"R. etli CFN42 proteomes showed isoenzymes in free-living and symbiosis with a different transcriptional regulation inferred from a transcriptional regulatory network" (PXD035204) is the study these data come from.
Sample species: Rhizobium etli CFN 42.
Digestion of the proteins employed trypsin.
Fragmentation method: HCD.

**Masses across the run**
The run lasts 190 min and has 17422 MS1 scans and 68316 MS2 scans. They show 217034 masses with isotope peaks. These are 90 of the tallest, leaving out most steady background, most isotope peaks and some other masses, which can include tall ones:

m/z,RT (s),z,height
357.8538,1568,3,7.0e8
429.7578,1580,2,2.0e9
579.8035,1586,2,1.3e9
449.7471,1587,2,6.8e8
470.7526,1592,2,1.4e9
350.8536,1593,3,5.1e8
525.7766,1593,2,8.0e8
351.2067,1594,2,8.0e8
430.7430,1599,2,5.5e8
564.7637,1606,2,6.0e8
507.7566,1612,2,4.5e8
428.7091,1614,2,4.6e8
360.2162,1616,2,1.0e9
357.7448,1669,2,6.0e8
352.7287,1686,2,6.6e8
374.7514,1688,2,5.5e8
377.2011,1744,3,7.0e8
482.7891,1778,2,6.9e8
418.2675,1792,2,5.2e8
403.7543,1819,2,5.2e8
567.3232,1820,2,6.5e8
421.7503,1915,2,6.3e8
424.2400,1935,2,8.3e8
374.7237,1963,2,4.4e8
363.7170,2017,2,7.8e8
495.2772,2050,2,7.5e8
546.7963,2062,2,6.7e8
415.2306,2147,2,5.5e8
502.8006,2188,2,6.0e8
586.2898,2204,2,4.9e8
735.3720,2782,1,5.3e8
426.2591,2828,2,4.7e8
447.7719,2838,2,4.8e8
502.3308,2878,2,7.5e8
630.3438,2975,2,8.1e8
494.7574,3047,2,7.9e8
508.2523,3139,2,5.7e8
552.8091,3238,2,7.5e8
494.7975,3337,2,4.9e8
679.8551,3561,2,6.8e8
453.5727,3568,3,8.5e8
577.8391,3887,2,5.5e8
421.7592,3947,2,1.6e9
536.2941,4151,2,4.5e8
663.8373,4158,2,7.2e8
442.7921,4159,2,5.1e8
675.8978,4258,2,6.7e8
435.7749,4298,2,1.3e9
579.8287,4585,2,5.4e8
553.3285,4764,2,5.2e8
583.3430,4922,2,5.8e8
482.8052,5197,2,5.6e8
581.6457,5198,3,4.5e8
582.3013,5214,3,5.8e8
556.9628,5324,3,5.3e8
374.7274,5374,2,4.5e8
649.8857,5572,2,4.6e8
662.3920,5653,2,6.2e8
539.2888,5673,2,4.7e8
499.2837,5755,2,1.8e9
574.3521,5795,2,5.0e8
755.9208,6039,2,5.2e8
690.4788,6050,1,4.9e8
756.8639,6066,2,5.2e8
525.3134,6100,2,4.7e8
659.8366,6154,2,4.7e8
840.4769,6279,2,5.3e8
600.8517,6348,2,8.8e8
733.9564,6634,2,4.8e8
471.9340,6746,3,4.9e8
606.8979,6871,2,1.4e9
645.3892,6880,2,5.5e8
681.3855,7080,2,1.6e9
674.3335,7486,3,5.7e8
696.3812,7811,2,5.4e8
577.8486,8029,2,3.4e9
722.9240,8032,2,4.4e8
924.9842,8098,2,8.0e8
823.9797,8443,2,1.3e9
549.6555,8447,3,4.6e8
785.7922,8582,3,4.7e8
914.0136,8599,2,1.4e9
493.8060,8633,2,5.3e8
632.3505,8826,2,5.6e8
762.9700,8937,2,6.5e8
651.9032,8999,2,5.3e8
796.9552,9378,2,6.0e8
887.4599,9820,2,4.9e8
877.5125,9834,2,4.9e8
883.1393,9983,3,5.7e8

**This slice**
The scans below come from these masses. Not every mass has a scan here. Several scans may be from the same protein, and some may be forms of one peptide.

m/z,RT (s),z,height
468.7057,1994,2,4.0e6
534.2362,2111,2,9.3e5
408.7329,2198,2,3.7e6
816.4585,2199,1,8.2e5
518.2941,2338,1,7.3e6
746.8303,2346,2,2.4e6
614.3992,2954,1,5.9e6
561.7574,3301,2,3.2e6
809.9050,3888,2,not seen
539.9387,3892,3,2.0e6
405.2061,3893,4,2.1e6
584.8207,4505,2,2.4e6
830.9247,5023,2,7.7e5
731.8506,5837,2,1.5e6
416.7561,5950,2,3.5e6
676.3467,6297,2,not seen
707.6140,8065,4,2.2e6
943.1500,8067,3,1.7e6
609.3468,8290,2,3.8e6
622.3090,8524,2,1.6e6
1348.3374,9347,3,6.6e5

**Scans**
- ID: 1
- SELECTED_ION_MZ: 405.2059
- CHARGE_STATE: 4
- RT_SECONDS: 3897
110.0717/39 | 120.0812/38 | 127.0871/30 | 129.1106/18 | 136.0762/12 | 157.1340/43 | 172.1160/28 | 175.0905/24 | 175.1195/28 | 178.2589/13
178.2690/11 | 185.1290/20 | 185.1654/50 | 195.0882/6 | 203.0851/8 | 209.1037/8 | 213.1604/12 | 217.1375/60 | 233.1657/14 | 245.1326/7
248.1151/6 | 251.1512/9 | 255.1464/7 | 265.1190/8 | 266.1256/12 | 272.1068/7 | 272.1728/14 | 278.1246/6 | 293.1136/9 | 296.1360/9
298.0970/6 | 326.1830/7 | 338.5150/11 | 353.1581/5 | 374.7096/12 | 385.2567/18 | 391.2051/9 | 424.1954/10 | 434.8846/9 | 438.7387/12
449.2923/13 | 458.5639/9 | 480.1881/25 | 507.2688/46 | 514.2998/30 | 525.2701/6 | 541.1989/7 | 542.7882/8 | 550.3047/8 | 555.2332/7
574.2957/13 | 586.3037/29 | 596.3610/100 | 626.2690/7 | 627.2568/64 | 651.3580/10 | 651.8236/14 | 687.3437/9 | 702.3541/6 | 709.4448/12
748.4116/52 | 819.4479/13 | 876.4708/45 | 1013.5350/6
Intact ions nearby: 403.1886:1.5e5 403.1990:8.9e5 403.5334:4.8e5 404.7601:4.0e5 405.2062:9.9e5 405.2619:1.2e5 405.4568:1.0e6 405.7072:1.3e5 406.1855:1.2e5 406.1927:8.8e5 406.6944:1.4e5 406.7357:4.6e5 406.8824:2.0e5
Labelled peaks:
y1	175.1195
y2	272.1728
y3	385.2567
y4	514.2998
y5	651.3580
y5 2+	326.1830
y6	748.4116
y6 2+	374.7096
y7	819.4479
y8	876.4708
y8 2+	438.7387
y9	1013.5350
y9 2+	507.2688
y9 3+	338.5150
y10 2+	542.7882
y11 2+	586.3037
y11 3+	391.2051
y12 2+	651.8236
y12 3+	434.8846
y13 2+	687.3437
y13 3+	458.5639
b2	245.1326
y2-NH3	255.1464
a2	217.1375
internal LA-CO	157.1340
internal AM-CO	175.0905
internal LA	185.1290
internal HG	195.0882
internal AM	203.0851
internal AH	209.1037
internal AHG	266.1256
internal SAH-H2O	278.1246
internal SAH	296.1360
internal SAHG	353.1581
internal PHELP	574.2957
H immonium	110.0717
Leading candidate: MLAMSAHGAPHELPR, very high, 99%

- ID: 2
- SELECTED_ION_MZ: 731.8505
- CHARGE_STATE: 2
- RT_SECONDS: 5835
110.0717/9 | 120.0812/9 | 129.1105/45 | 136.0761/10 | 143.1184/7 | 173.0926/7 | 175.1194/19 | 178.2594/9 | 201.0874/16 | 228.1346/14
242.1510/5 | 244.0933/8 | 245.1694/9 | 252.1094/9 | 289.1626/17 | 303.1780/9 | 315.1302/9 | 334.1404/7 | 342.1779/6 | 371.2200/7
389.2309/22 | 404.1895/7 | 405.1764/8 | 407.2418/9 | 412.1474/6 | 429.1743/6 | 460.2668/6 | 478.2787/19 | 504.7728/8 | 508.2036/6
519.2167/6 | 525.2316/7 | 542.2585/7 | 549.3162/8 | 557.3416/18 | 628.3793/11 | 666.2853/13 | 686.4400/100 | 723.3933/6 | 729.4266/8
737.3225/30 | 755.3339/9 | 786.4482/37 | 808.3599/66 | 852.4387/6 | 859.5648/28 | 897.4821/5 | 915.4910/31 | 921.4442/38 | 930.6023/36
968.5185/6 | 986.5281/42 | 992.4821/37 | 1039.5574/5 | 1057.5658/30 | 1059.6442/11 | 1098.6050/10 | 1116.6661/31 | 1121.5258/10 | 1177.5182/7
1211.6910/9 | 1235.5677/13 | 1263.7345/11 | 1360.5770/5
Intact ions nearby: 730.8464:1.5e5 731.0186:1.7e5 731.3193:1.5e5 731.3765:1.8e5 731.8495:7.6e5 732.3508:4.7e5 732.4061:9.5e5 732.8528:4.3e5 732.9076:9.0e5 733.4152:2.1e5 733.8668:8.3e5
Labelled peaks:
y1	175.1194
y2	289.1626
y3	404.1895
y4	519.2167
y5	666.2853
y6	737.3225
y7	808.3599
y8	921.4442
y9	992.4821
y10	1121.5258
y11	1235.5677
b2	228.1346
b3	342.1779
b5	542.2585
b5-NH3	525.2316
internal NEA	315.1302
internal AFD	334.1404
internal AAFD	405.1764
internal NNEA	429.1743
F immonium	120.0812
Leading candidate: LNNEAIAAFDDNR, very high, 99%

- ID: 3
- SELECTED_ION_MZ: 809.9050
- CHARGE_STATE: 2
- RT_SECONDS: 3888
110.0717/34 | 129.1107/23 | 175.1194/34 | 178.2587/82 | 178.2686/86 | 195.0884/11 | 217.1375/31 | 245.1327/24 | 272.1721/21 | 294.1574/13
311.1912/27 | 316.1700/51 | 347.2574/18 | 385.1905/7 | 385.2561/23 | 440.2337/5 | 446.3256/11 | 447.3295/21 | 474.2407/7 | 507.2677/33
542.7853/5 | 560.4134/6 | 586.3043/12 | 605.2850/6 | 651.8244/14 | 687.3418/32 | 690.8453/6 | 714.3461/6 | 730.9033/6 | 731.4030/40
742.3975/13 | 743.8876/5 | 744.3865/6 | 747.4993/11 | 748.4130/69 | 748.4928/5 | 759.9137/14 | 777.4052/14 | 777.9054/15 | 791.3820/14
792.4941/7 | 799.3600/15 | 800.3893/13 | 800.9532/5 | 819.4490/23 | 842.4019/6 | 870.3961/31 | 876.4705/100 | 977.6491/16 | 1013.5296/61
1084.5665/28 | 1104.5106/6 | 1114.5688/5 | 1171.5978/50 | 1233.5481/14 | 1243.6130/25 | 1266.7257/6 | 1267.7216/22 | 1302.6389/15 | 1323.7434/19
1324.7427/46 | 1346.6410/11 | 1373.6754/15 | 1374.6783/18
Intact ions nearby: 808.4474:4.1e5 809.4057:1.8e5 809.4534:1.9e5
Labelled peaks:
y1	175.1194
y2	272.1721
y3	385.2561
y6	748.4130
y7	819.4490
y8	876.4705
y9	1013.5296
y9 2+	507.2677
y10	1084.5665
y10 2+	542.7853
y11	1171.5978
y11 2+	586.3043
y12	1302.6389
y12 2+	651.8244
y13	1373.6754
y13 2+	687.3418
y14 2+	743.8876
b2	245.1327
b3	316.1700
b6	605.2850
b8	799.3600
b9	870.3961
b11	1104.5106
b12	1233.5481
b13	1346.6410
a2	217.1375
a9	842.4019
internal HG	195.0884
H immonium	110.0717
y14 2+ 13C	744.3865
y13 13C	1374.6783
Leading candidate: MLAMSAHGAPHELPR as its M+1 isotope, very high, 99%

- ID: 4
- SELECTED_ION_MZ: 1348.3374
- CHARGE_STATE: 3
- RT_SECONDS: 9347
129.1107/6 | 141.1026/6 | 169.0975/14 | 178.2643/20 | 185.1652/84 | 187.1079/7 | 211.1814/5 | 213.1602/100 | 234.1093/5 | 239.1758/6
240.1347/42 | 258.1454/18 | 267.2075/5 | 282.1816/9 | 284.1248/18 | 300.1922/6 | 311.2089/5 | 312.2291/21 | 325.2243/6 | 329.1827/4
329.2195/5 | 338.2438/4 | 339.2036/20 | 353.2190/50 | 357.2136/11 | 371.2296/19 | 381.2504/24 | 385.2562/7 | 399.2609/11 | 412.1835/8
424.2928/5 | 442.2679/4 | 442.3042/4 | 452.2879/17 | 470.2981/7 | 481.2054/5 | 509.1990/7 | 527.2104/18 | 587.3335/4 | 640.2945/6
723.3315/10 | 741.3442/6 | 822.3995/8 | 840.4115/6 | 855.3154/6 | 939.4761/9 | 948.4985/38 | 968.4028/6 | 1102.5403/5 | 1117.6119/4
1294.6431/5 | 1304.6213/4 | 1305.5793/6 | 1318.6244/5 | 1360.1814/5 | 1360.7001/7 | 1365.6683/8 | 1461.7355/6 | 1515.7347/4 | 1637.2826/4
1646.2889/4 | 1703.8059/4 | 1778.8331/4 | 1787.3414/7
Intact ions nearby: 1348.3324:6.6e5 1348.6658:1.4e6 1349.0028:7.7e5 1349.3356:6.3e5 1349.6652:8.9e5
Labelled peaks: none
Leading candidate: no reliable match

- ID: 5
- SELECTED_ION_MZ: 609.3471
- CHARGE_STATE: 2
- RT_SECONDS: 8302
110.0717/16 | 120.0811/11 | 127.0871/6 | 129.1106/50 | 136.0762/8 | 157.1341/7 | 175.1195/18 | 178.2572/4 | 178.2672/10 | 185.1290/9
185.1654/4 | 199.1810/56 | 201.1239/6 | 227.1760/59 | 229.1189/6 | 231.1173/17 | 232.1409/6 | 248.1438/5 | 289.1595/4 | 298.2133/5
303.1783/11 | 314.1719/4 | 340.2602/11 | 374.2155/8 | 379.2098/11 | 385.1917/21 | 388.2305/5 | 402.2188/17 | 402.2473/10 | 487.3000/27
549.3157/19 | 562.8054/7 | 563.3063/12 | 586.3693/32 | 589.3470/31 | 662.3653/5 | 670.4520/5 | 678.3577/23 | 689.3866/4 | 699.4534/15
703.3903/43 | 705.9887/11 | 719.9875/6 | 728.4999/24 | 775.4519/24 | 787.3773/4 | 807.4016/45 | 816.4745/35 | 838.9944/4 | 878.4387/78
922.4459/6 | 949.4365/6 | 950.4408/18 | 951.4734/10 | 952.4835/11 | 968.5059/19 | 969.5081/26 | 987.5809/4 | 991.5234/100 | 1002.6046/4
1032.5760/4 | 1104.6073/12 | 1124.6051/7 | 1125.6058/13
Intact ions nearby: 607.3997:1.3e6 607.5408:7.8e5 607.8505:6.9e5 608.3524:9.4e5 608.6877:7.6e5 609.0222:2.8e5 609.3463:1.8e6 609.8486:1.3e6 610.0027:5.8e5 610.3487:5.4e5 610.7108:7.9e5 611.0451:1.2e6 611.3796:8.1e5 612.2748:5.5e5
Labelled peaks:
y1	175.1195
y2	232.1409
y3	303.1783
y4	402.2473
y5	549.3157
y6	678.3577
y7	807.4016
y8	878.4387
y9	991.5234
y10	1104.6073
b2	227.1760
b3	340.2602
a2	199.1810
internal LA-CO	157.1341
internal LA	185.1290
internal LLA	298.2133
internal LAE	314.1719
F immonium	120.0811
Leading candidate: ILLAEEFVAGR, very high, 99%

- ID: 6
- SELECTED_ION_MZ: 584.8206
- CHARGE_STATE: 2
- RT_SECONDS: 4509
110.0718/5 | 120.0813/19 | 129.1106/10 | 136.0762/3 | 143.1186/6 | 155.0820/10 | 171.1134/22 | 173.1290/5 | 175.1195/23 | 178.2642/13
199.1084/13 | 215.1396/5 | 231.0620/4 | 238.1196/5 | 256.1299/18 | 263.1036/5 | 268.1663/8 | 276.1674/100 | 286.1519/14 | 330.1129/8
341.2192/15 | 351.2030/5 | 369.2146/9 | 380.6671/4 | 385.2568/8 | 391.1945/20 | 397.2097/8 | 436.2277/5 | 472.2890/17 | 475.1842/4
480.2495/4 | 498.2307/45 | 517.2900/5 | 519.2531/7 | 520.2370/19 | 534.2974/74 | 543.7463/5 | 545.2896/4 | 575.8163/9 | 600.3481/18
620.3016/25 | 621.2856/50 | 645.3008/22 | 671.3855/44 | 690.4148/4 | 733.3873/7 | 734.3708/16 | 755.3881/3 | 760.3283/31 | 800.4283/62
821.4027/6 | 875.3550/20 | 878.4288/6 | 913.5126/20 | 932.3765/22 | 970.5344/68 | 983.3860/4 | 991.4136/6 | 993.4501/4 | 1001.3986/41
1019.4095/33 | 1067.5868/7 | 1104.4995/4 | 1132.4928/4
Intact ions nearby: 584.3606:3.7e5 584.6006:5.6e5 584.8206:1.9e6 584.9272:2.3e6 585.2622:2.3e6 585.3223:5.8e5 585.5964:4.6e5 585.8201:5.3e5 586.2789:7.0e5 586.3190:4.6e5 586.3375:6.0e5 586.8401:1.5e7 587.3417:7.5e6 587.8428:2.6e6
Labelled peaks:
y1	175.1195
y3	385.2568
y4	472.2890
y5	600.3481
y6	671.3855
y7	800.4283
y8	913.5126
y9	970.5344
y10	1067.5868
y10 2+	534.2974
b2	199.1084
b3	256.1299
b4	369.2146
b3-H2O	238.1196
b4-H2O	351.2030
b5-H2O	480.2495
a2	171.1134
a4	341.2192
precursor-H2O 2+	575.8163
internal PGL	268.1663
internal PGLE	397.2097
Leading candidate: TPGLEAQSPIR, very high, 99%

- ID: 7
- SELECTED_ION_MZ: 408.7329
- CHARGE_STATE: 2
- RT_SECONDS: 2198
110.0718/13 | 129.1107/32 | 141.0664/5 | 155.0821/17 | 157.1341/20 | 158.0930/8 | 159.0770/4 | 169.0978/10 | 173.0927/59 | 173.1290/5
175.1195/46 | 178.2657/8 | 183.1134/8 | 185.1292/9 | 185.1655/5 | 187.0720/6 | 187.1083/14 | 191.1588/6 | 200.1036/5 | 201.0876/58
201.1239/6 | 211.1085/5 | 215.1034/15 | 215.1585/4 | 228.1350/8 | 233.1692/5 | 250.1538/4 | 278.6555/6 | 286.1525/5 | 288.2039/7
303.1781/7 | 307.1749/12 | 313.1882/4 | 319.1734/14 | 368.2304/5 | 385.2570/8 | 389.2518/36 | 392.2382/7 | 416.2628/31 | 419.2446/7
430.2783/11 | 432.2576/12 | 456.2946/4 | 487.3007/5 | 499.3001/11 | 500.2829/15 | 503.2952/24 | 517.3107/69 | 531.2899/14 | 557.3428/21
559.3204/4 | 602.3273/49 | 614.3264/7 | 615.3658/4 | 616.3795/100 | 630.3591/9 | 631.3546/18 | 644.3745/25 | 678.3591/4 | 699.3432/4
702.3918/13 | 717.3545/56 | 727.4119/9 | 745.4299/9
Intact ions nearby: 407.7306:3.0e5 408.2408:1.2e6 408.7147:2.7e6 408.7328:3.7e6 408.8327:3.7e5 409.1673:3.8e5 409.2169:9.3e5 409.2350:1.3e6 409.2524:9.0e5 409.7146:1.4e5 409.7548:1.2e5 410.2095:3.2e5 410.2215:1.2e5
Labelled peaks:
y1	175.1195
y2	288.2039
y3	389.2518
y4	517.3107
y5	616.3795
b2	201.0876
y1-NH3	158.0930
y4-H2O	499.3001
y4-NH3	500.2829
y4-H2O 2+	250.1538
y6-H2O	727.4119
a2	173.0927
internal VQ	228.1350
Leading candidate: AEVQTLR, very high, 98%
Another precursor seems to contribute: LAQAISGR (2+), giving b2 185.1292, b3 313.1882, y3 319.1734, y4 432.2576, y5 503.2952, y6 631.3546, y7 702.3918

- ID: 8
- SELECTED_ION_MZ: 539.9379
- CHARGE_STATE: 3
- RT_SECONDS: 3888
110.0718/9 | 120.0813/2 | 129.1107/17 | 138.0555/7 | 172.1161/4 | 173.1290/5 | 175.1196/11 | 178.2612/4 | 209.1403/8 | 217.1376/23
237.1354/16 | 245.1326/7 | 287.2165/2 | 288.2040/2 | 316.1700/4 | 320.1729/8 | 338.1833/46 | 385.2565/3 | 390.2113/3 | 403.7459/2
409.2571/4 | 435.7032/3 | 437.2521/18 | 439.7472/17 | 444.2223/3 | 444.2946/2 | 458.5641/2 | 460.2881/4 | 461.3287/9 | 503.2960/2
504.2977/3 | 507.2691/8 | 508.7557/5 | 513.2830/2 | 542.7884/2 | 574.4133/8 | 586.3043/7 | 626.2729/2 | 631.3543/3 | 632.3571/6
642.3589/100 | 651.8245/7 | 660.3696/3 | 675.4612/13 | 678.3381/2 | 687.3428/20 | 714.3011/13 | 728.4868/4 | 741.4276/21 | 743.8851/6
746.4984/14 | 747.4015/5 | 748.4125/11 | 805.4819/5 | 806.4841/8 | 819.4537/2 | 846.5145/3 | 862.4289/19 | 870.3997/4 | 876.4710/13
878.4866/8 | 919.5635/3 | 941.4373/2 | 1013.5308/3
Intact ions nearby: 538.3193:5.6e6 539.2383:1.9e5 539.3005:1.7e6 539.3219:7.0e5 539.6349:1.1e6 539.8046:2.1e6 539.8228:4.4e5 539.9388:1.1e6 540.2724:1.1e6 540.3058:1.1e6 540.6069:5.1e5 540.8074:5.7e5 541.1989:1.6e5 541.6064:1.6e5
The same neutral mass as scan 1, at another charge and at about the same time. Recurring here: scan 1's y8, y9, y9 2+, y10 2+, y11 2+, y12 2+, y13 2+ and y13 3+.
Labelled peaks:
y1	175.1196
y3	385.2565
y6	748.4125
y7	819.4537
y8	876.4710
y9	1013.5308
y9 2+	507.2691
y10 2+	542.7884
y11 2+	586.3043
y12 2+	651.8245
y13 2+	687.3428
y13 3+	458.5641
y14 2+	743.8851
b2	245.1326
b3	316.1700
b9	870.3997
b9 2+	435.7032
y13-H2O 2+	678.3381
a2	217.1376
H immonium	110.0718
Leading candidate: MLAMSAHGAPHELPR, very high, 99%

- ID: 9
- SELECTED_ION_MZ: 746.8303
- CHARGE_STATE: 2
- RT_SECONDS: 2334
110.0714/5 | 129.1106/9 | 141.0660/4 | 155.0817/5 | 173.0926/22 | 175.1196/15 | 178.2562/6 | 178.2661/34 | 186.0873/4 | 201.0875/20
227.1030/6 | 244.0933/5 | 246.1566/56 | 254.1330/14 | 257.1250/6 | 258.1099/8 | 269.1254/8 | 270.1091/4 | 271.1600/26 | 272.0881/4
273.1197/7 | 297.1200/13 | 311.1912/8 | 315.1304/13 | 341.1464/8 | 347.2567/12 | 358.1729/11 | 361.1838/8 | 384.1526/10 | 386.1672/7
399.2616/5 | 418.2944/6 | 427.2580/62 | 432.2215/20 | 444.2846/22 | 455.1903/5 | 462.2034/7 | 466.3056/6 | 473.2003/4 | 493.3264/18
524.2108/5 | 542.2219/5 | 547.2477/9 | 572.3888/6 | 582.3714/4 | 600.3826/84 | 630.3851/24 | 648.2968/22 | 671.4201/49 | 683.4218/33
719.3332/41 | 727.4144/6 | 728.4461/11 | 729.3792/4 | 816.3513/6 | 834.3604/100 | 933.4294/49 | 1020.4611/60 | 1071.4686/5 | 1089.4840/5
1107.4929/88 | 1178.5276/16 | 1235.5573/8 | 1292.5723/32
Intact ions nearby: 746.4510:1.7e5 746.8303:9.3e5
Labelled peaks:
y1	175.1196
y2	246.1566
y3	361.1838
y4	432.2215
y5	547.2477
y6	648.2968
y7	719.3332
y8	834.3604
y9	933.4294
y10	1020.4611
y11	1107.4929
y12	1178.5276
y13	1235.5573
y14	1292.5723
b2	201.0875
b3	258.1099
b4	315.1304
b5	386.1672
b6	473.2003
y8-H2O	816.3513
y11-H2O	1089.4840
b4-H2O	297.1200
b6-H2O	455.1903
b7-H2O	542.2219
a2	173.0926
a5	358.1729
internal GGA	186.0873
internal EGG	244.0933
internal GGAS	273.1197
Leading candidate: AEGGASSVDATDADAR, very high, 99%

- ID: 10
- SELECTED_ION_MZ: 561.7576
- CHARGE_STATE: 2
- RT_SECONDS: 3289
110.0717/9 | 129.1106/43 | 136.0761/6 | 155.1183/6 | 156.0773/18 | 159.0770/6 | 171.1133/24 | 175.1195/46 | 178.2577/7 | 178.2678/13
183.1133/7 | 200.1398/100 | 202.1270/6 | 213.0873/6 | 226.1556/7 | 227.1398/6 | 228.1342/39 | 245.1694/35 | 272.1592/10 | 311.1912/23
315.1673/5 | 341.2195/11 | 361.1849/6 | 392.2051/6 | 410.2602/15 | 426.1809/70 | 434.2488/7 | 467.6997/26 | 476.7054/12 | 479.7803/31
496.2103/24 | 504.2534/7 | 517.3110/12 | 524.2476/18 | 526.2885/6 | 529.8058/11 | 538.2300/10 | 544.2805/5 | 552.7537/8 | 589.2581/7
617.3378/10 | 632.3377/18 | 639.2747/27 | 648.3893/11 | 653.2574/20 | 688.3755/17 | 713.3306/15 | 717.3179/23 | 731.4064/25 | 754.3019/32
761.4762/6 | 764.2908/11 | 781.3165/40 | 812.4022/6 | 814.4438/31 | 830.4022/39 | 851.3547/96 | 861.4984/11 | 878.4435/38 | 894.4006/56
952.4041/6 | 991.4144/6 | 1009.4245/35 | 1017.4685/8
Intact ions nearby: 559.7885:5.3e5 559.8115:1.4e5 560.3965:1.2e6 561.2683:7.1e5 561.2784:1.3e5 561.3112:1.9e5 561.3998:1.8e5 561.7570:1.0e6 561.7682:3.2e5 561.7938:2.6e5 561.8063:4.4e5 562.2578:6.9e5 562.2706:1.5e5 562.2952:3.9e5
Labelled peaks:
y1	175.1195
y3	361.1849
y4	524.2476
y5	639.2747
y6	754.3019
y7	851.3547
y7 2+	426.1809
y8	952.4041
y8 2+	476.7054
y9	1009.4245
b2	171.1133
b3	272.1592
y8-H2O 2+	467.6997
y9-H2O	991.4144
y9-H2O 2+	496.2103
precursor-H2O 2+	552.7537
Y immonium	136.0761
Leading candidate: IGTPDDYADR, very high, 99%

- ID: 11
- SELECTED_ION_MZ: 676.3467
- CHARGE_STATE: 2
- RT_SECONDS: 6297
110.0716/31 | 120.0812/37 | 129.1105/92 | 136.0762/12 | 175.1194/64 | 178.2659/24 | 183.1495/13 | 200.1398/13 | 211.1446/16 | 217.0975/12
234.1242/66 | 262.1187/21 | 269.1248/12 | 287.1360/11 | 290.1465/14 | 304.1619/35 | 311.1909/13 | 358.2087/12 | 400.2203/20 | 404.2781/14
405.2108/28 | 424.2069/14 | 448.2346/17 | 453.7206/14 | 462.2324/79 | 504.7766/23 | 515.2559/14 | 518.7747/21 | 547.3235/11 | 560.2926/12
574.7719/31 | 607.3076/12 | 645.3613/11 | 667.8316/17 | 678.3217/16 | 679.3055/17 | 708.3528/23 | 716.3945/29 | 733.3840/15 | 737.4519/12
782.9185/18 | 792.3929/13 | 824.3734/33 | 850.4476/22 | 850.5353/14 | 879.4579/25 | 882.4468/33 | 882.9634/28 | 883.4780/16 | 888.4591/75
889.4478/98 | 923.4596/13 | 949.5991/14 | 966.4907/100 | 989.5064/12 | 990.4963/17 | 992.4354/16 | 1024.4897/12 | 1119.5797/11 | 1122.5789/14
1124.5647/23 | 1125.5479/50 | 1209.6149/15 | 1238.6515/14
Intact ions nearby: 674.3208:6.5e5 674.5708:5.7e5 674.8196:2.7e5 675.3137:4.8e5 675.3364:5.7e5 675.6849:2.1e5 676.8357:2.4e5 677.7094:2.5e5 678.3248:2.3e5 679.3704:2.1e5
Labelled peaks:
y1	175.1194
y2	290.1465
y5	645.3613
y6	716.3945
y7	879.4579
y8	966.4907
y10	1122.5789
y11	1209.6149
b4	287.1360
b4-H2O	269.1248
precursor-NH3 2+	667.8316
Y immonium	136.0762
Leading candidate: AASGVSYAEIIDR, very high, 99%

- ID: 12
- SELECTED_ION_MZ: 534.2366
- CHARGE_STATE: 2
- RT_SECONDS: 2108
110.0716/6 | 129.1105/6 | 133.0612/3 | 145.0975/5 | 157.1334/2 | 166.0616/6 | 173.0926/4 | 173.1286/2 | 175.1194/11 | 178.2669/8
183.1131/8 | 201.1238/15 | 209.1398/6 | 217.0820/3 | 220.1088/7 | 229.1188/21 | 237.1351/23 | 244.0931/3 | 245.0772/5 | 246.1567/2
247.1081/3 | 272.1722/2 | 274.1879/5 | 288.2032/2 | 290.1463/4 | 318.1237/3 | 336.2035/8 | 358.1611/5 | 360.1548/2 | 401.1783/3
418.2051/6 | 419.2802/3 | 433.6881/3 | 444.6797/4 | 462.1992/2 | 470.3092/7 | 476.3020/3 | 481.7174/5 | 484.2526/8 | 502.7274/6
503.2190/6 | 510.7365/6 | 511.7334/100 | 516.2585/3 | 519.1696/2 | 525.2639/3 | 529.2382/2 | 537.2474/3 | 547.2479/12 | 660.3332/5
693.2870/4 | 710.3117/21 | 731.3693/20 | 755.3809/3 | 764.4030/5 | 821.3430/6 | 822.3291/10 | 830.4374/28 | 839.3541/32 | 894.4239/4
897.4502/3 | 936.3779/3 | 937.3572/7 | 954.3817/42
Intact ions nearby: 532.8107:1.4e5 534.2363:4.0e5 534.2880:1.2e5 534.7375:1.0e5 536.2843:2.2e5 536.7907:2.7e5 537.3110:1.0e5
Labelled peaks:
y1	133.0612
y3	418.2051
y4	547.2479
y5	710.3117
y6	839.3541
y7	954.3817
b2	229.1188
b3	358.1611
y2-H2O	244.0931
y2-NH3	245.0772
y3-NH3	401.1783
y4-H2O	529.2382
y5-NH3	693.2870
y6-H2O	821.3430
y6-NH3	822.3291
y7-H2O	936.3779
y7-NH3	937.3572
b4-H2O	503.2190
a2	201.1238
Leading candidate: LDEYEREN, very high, 99%

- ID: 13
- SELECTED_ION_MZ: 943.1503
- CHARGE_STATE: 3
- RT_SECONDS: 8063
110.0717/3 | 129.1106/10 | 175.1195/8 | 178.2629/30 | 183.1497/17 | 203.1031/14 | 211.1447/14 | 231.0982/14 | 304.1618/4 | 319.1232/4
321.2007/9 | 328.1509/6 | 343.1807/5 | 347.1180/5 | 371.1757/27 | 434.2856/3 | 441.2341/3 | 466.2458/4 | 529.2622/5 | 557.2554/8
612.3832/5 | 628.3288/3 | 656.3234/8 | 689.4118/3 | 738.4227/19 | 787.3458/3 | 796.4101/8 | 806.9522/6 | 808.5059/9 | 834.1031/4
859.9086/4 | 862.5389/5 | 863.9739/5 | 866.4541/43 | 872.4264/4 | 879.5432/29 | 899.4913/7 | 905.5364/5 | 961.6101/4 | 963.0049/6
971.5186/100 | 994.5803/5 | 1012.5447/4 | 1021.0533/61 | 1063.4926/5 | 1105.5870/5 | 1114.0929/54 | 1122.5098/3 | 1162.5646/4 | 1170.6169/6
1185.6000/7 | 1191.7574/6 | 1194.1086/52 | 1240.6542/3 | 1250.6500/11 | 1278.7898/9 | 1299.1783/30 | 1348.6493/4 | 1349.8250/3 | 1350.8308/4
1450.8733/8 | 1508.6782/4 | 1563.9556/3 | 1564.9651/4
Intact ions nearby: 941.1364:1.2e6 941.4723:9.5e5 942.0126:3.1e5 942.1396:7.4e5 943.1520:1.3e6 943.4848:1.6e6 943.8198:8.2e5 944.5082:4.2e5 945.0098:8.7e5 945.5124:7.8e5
Labelled peaks:
y1	175.1195
y6	612.3832
y8	808.5059
y9	879.5432
y14 2+	738.4227
y15 2+	806.9522
y16 2+	863.9739
y17 2+	899.4913
y19 2+	971.5186
y20 2+	1021.0533
y21 2+	1114.0929
y22 2+	1194.1086
y23 2+	1250.6500
y23 3+	834.1031
y24 2+	1299.1783
y24 3+	866.4541
b2	231.0982
b3	328.1509
b4	441.2341
b6	787.3458
y19-NH3 2+	963.0049
y20-NH3 2+	1012.5447
y21-NH3 2+	1105.5870
y22-NH3 2+	1185.6000
a2	203.1031
internal PL-CO	183.1497
internal PL	211.1447
internal C(cam)W-CO	319.1232
internal C(cam)W	347.1180
internal PLC(cam)	371.1757
internal PLC(cam)W	557.2554
internal PLC(cam)WV	656.3234
H immonium	110.0717
Leading candidate: TEPLC(cam)WVGSANHPIRDDAPVPLAVGR, very high, 99%

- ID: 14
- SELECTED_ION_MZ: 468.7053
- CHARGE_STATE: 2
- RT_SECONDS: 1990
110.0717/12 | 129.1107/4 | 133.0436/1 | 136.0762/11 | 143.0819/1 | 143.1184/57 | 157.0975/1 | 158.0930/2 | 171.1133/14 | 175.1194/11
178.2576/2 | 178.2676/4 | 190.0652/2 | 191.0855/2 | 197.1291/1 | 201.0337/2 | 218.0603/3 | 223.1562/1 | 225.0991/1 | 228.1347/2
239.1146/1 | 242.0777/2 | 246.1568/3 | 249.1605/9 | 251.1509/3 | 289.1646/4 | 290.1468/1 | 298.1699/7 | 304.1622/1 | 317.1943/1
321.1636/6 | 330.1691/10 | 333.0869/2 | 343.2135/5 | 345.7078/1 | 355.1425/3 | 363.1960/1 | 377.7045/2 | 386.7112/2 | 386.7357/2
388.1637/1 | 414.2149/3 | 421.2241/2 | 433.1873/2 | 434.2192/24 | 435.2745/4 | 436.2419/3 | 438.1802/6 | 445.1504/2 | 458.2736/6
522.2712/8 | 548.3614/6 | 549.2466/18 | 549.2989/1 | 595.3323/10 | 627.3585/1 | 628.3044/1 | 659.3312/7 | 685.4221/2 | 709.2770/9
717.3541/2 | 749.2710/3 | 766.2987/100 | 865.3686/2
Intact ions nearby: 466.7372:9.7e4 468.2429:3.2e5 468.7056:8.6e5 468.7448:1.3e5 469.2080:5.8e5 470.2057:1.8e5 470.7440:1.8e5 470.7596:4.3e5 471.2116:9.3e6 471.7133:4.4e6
Labelled peaks:
y1	175.1194
y2	246.1568
y4	434.2192
y5	549.2466
y6	709.2770
y6 2+	355.1425
y7	766.2987
y8	865.3686
y8 2+	433.1873
b2	171.1133
b3	228.1347
b4	388.1637
y1-NH3	158.0930
y7-NH3	749.2710
a2	143.1184
internal VG	157.0975
internal GC(cam)-CO	190.0652
internal GC(cam)	218.0603
internal GC(cam)D	333.0869
C(cam) immonium	133.0436
Leading candidate: AVGC(cam)DGMAR, very high, 99%

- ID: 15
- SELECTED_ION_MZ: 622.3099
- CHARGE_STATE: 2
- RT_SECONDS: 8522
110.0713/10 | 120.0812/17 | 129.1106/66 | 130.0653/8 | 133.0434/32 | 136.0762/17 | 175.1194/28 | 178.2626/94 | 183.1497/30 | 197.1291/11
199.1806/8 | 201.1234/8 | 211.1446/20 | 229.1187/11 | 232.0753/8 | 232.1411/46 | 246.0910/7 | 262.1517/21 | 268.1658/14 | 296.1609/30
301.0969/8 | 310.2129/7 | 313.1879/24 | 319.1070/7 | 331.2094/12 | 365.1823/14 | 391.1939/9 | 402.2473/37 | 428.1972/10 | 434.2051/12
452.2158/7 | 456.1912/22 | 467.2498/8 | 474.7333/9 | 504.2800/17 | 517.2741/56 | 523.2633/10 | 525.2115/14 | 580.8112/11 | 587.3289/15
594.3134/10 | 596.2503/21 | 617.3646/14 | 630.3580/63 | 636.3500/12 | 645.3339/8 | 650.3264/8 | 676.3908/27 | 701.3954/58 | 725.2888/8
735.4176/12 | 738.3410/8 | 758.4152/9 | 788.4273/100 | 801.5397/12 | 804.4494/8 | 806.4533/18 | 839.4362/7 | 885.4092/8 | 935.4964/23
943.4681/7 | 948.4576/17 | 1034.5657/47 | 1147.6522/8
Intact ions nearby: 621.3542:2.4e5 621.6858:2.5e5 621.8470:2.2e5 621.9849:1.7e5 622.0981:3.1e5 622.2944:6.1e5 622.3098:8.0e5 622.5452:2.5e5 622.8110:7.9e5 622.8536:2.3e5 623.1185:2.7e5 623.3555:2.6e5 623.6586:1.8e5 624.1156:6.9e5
Labelled peaks:
y1	175.1194
y2	232.1411
y3	331.2094
y4	402.2473
y5	517.2741
y6	630.3580
y7	701.3954
y8	788.4273
y9	948.4576
y9 2+	474.7333
b3	296.1609
b4	456.1912
b5-H2O	525.2115
b6-H2O	596.2503
a2	197.1291
a3	268.1658
a4	428.1972
internal LD-CO	201.1234
internal LD	229.1187
internal AC(cam)	232.0753
internal AC(cam)S-H2O	301.0969
internal AC(cam)S	319.1070
C(cam) immonium	133.0434
Leading candidate: (pyro)-QLAC(cam)SALDAVGR, very high, 99%

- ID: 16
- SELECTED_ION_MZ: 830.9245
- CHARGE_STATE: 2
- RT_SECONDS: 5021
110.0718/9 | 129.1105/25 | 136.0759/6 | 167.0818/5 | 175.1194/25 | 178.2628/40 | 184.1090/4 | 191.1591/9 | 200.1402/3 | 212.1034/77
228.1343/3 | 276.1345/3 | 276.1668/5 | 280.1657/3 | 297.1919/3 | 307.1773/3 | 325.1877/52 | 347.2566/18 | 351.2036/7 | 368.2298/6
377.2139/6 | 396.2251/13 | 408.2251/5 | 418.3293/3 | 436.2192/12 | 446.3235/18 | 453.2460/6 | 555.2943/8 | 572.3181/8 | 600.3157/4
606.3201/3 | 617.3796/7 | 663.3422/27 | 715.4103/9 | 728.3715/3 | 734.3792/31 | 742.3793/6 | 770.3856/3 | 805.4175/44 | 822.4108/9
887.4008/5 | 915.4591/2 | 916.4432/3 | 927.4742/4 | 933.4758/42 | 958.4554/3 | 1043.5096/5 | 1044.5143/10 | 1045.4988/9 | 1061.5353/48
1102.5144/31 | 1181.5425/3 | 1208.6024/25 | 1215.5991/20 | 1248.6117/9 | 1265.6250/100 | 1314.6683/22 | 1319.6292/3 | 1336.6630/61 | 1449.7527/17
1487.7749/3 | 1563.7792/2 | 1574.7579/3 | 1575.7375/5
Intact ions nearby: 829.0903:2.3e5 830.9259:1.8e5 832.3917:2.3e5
Labelled peaks: none
Leading candidate: unknown

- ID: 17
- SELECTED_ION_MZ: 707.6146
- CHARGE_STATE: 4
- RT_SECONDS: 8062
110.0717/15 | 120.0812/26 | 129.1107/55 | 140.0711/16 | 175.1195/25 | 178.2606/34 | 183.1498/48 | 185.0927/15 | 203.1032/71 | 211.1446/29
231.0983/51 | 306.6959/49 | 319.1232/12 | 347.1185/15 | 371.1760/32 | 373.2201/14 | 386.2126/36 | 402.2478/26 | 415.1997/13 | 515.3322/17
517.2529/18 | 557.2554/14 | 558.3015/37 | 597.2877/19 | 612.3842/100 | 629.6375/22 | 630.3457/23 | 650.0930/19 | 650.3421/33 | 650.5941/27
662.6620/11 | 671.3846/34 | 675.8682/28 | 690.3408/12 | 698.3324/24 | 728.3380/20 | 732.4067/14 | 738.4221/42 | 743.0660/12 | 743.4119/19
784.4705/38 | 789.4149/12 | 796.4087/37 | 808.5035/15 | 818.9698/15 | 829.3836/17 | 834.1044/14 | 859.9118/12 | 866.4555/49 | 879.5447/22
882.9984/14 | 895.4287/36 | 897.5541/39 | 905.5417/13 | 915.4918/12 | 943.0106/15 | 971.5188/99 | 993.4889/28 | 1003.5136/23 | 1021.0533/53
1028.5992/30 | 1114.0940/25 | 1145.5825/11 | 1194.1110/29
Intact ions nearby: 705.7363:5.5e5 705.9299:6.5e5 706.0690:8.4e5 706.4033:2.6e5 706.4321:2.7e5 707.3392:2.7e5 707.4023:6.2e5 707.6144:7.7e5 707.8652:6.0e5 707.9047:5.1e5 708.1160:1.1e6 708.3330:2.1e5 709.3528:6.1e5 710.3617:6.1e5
The same neutral mass as scan 13, in a different charge state and at about the same time. Recurring here: that scan's y9, y14 2+, y19 2+, y20 2+, y21 2+, y22 2+, y23 3+ and y24 3+.
Labelled peaks:
y1	175.1195
y4	402.2478
y5	515.3322
y6	612.3842
y6 2+	306.6959
y8	808.5035
y9	879.5447
y14 2+	738.4221
y18 2+	943.0106
y19 2+	971.5188
y20 2+	1021.0533
y21 2+	1114.0940
y21 3+	743.0660
y22 2+	1194.1110
y22 3+	796.4087
y23 3+	834.1044
y24 3+	866.4555
y24 4+	650.0930
b2	231.0983
a2	203.1032
internal PL-CO	183.1498
internal PL	211.1446
internal C(cam)W-CO	319.1232
internal C(cam)W	347.1185
internal PLC(cam)	371.1760
internal PLC(cam)W	557.2554
H immonium	110.0717
y24 4+ 13C	650.3421
y24 4+ 13C2	650.5941
Leading candidate: TEPLC(cam)WVGSANHPIRDDAPVPLAVGR, very high, 99%

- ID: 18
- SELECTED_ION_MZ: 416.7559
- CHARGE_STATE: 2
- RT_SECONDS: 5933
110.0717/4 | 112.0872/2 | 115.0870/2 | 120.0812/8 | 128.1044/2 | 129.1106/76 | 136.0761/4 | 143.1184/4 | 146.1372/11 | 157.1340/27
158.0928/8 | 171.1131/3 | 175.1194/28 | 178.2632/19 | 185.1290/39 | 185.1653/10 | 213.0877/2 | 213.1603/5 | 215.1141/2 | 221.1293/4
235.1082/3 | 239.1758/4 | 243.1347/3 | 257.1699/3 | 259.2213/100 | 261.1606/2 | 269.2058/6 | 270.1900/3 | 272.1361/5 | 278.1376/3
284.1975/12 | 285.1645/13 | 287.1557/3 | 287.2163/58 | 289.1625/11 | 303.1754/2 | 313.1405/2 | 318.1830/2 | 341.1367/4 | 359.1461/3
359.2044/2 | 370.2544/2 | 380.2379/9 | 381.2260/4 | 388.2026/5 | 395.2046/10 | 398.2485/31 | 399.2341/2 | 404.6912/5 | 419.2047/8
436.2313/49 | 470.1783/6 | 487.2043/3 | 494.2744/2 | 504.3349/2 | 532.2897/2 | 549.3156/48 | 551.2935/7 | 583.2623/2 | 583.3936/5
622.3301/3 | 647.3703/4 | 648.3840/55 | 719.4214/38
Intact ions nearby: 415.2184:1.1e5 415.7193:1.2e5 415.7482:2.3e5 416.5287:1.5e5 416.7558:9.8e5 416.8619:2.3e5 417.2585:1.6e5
Labelled peaks:
y1	175.1194
y2	289.1625
y3	436.2313
y4	549.3156
y5	648.3840
y6	719.4214
b2	185.1290
b3	284.1975
y1-NH3	158.0928
y2-NH3	272.1361
y3-NH3	419.2047
y4-NH3	532.2897
a2	157.1340
internal AV-CO	143.1184
internal AV	171.1131
internal VL-CO	185.1653
internal VL	213.1603
internal LF	261.1606
R-NH3 immonium	112.0872
F immonium	120.0812
Leading candidate: LAVLFNR, moderate, 65%; alternatively IAVLFGGR, very low, 25%
Different peptides fit this precursor.

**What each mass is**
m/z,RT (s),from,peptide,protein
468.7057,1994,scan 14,AVGC(cam)DGMAR,ddlA
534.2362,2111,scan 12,LDEYEREN,ribD
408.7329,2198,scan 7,AEVQTLR,ribD
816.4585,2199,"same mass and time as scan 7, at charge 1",AEVQTLR,ribD
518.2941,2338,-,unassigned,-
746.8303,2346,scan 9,AEGGASSVDATDADAR,ribD
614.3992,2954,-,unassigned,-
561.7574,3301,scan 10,IGTPDDYADR,HTH-type transcriptional regulator TtuA (Q2KC25)
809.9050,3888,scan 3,MLAMSAHGAPHELPR as its M+1 isotope,ddlA
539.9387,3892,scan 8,MLAMSAHGAPHELPR,ddlA
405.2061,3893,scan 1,MLAMSAHGAPHELPR,ddlA
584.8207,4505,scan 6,TPGLEAQSPIR,ribD
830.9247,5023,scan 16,unassigned,-
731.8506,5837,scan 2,LNNEAIAAFDDNR,HTH-type transcriptional regulator TtuA (Q2KC25)
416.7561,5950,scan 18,LAVLFNR (uncertain),-
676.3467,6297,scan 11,AASGVSYAEIIDR,ddlA
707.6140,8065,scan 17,TEPLC(cam)WVGSANHPIRDDAPVPLAVGR,HTH-type transcriptional regulator TtuA (Q2KC25)
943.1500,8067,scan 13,TEPLC(cam)WVGSANHPIRDDAPVPLAVGR,HTH-type transcriptional regulator TtuA (Q2KC25)
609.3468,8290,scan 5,ILLAEEFVAGR,ddlA
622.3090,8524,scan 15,(pyro)-QLAC(cam)SALDAVGR,HTH-type transcriptional regulator TtuA (Q2KC25)
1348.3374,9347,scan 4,unassigned,-

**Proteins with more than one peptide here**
- Scans 1, 3, 5, 8, 11 and 14: 4 peptides of D-alanine--D-alanine ligase (ddlA, Q2K7E5). These scans cover residues 82-96, 213-223, 292-300 and 333-345 of its 358 residues.
- Scans 2, 10, 13, 15 and 17: 4 peptides of HTH-type transcriptional regulator TtuA (RHE_CH00800, Q2KC25). These scans cover residues 78-90, 97-106, 162-187 and 194-205 of its 318 residues.
- Scans 6, 7, 9 and 12: 4 peptides of Riboflavin biosynthesis protein RibD (ribD, Q2KA23). These scans cover residues 182-188, 212-222, 318-333 and 428-435 of its 435 residues.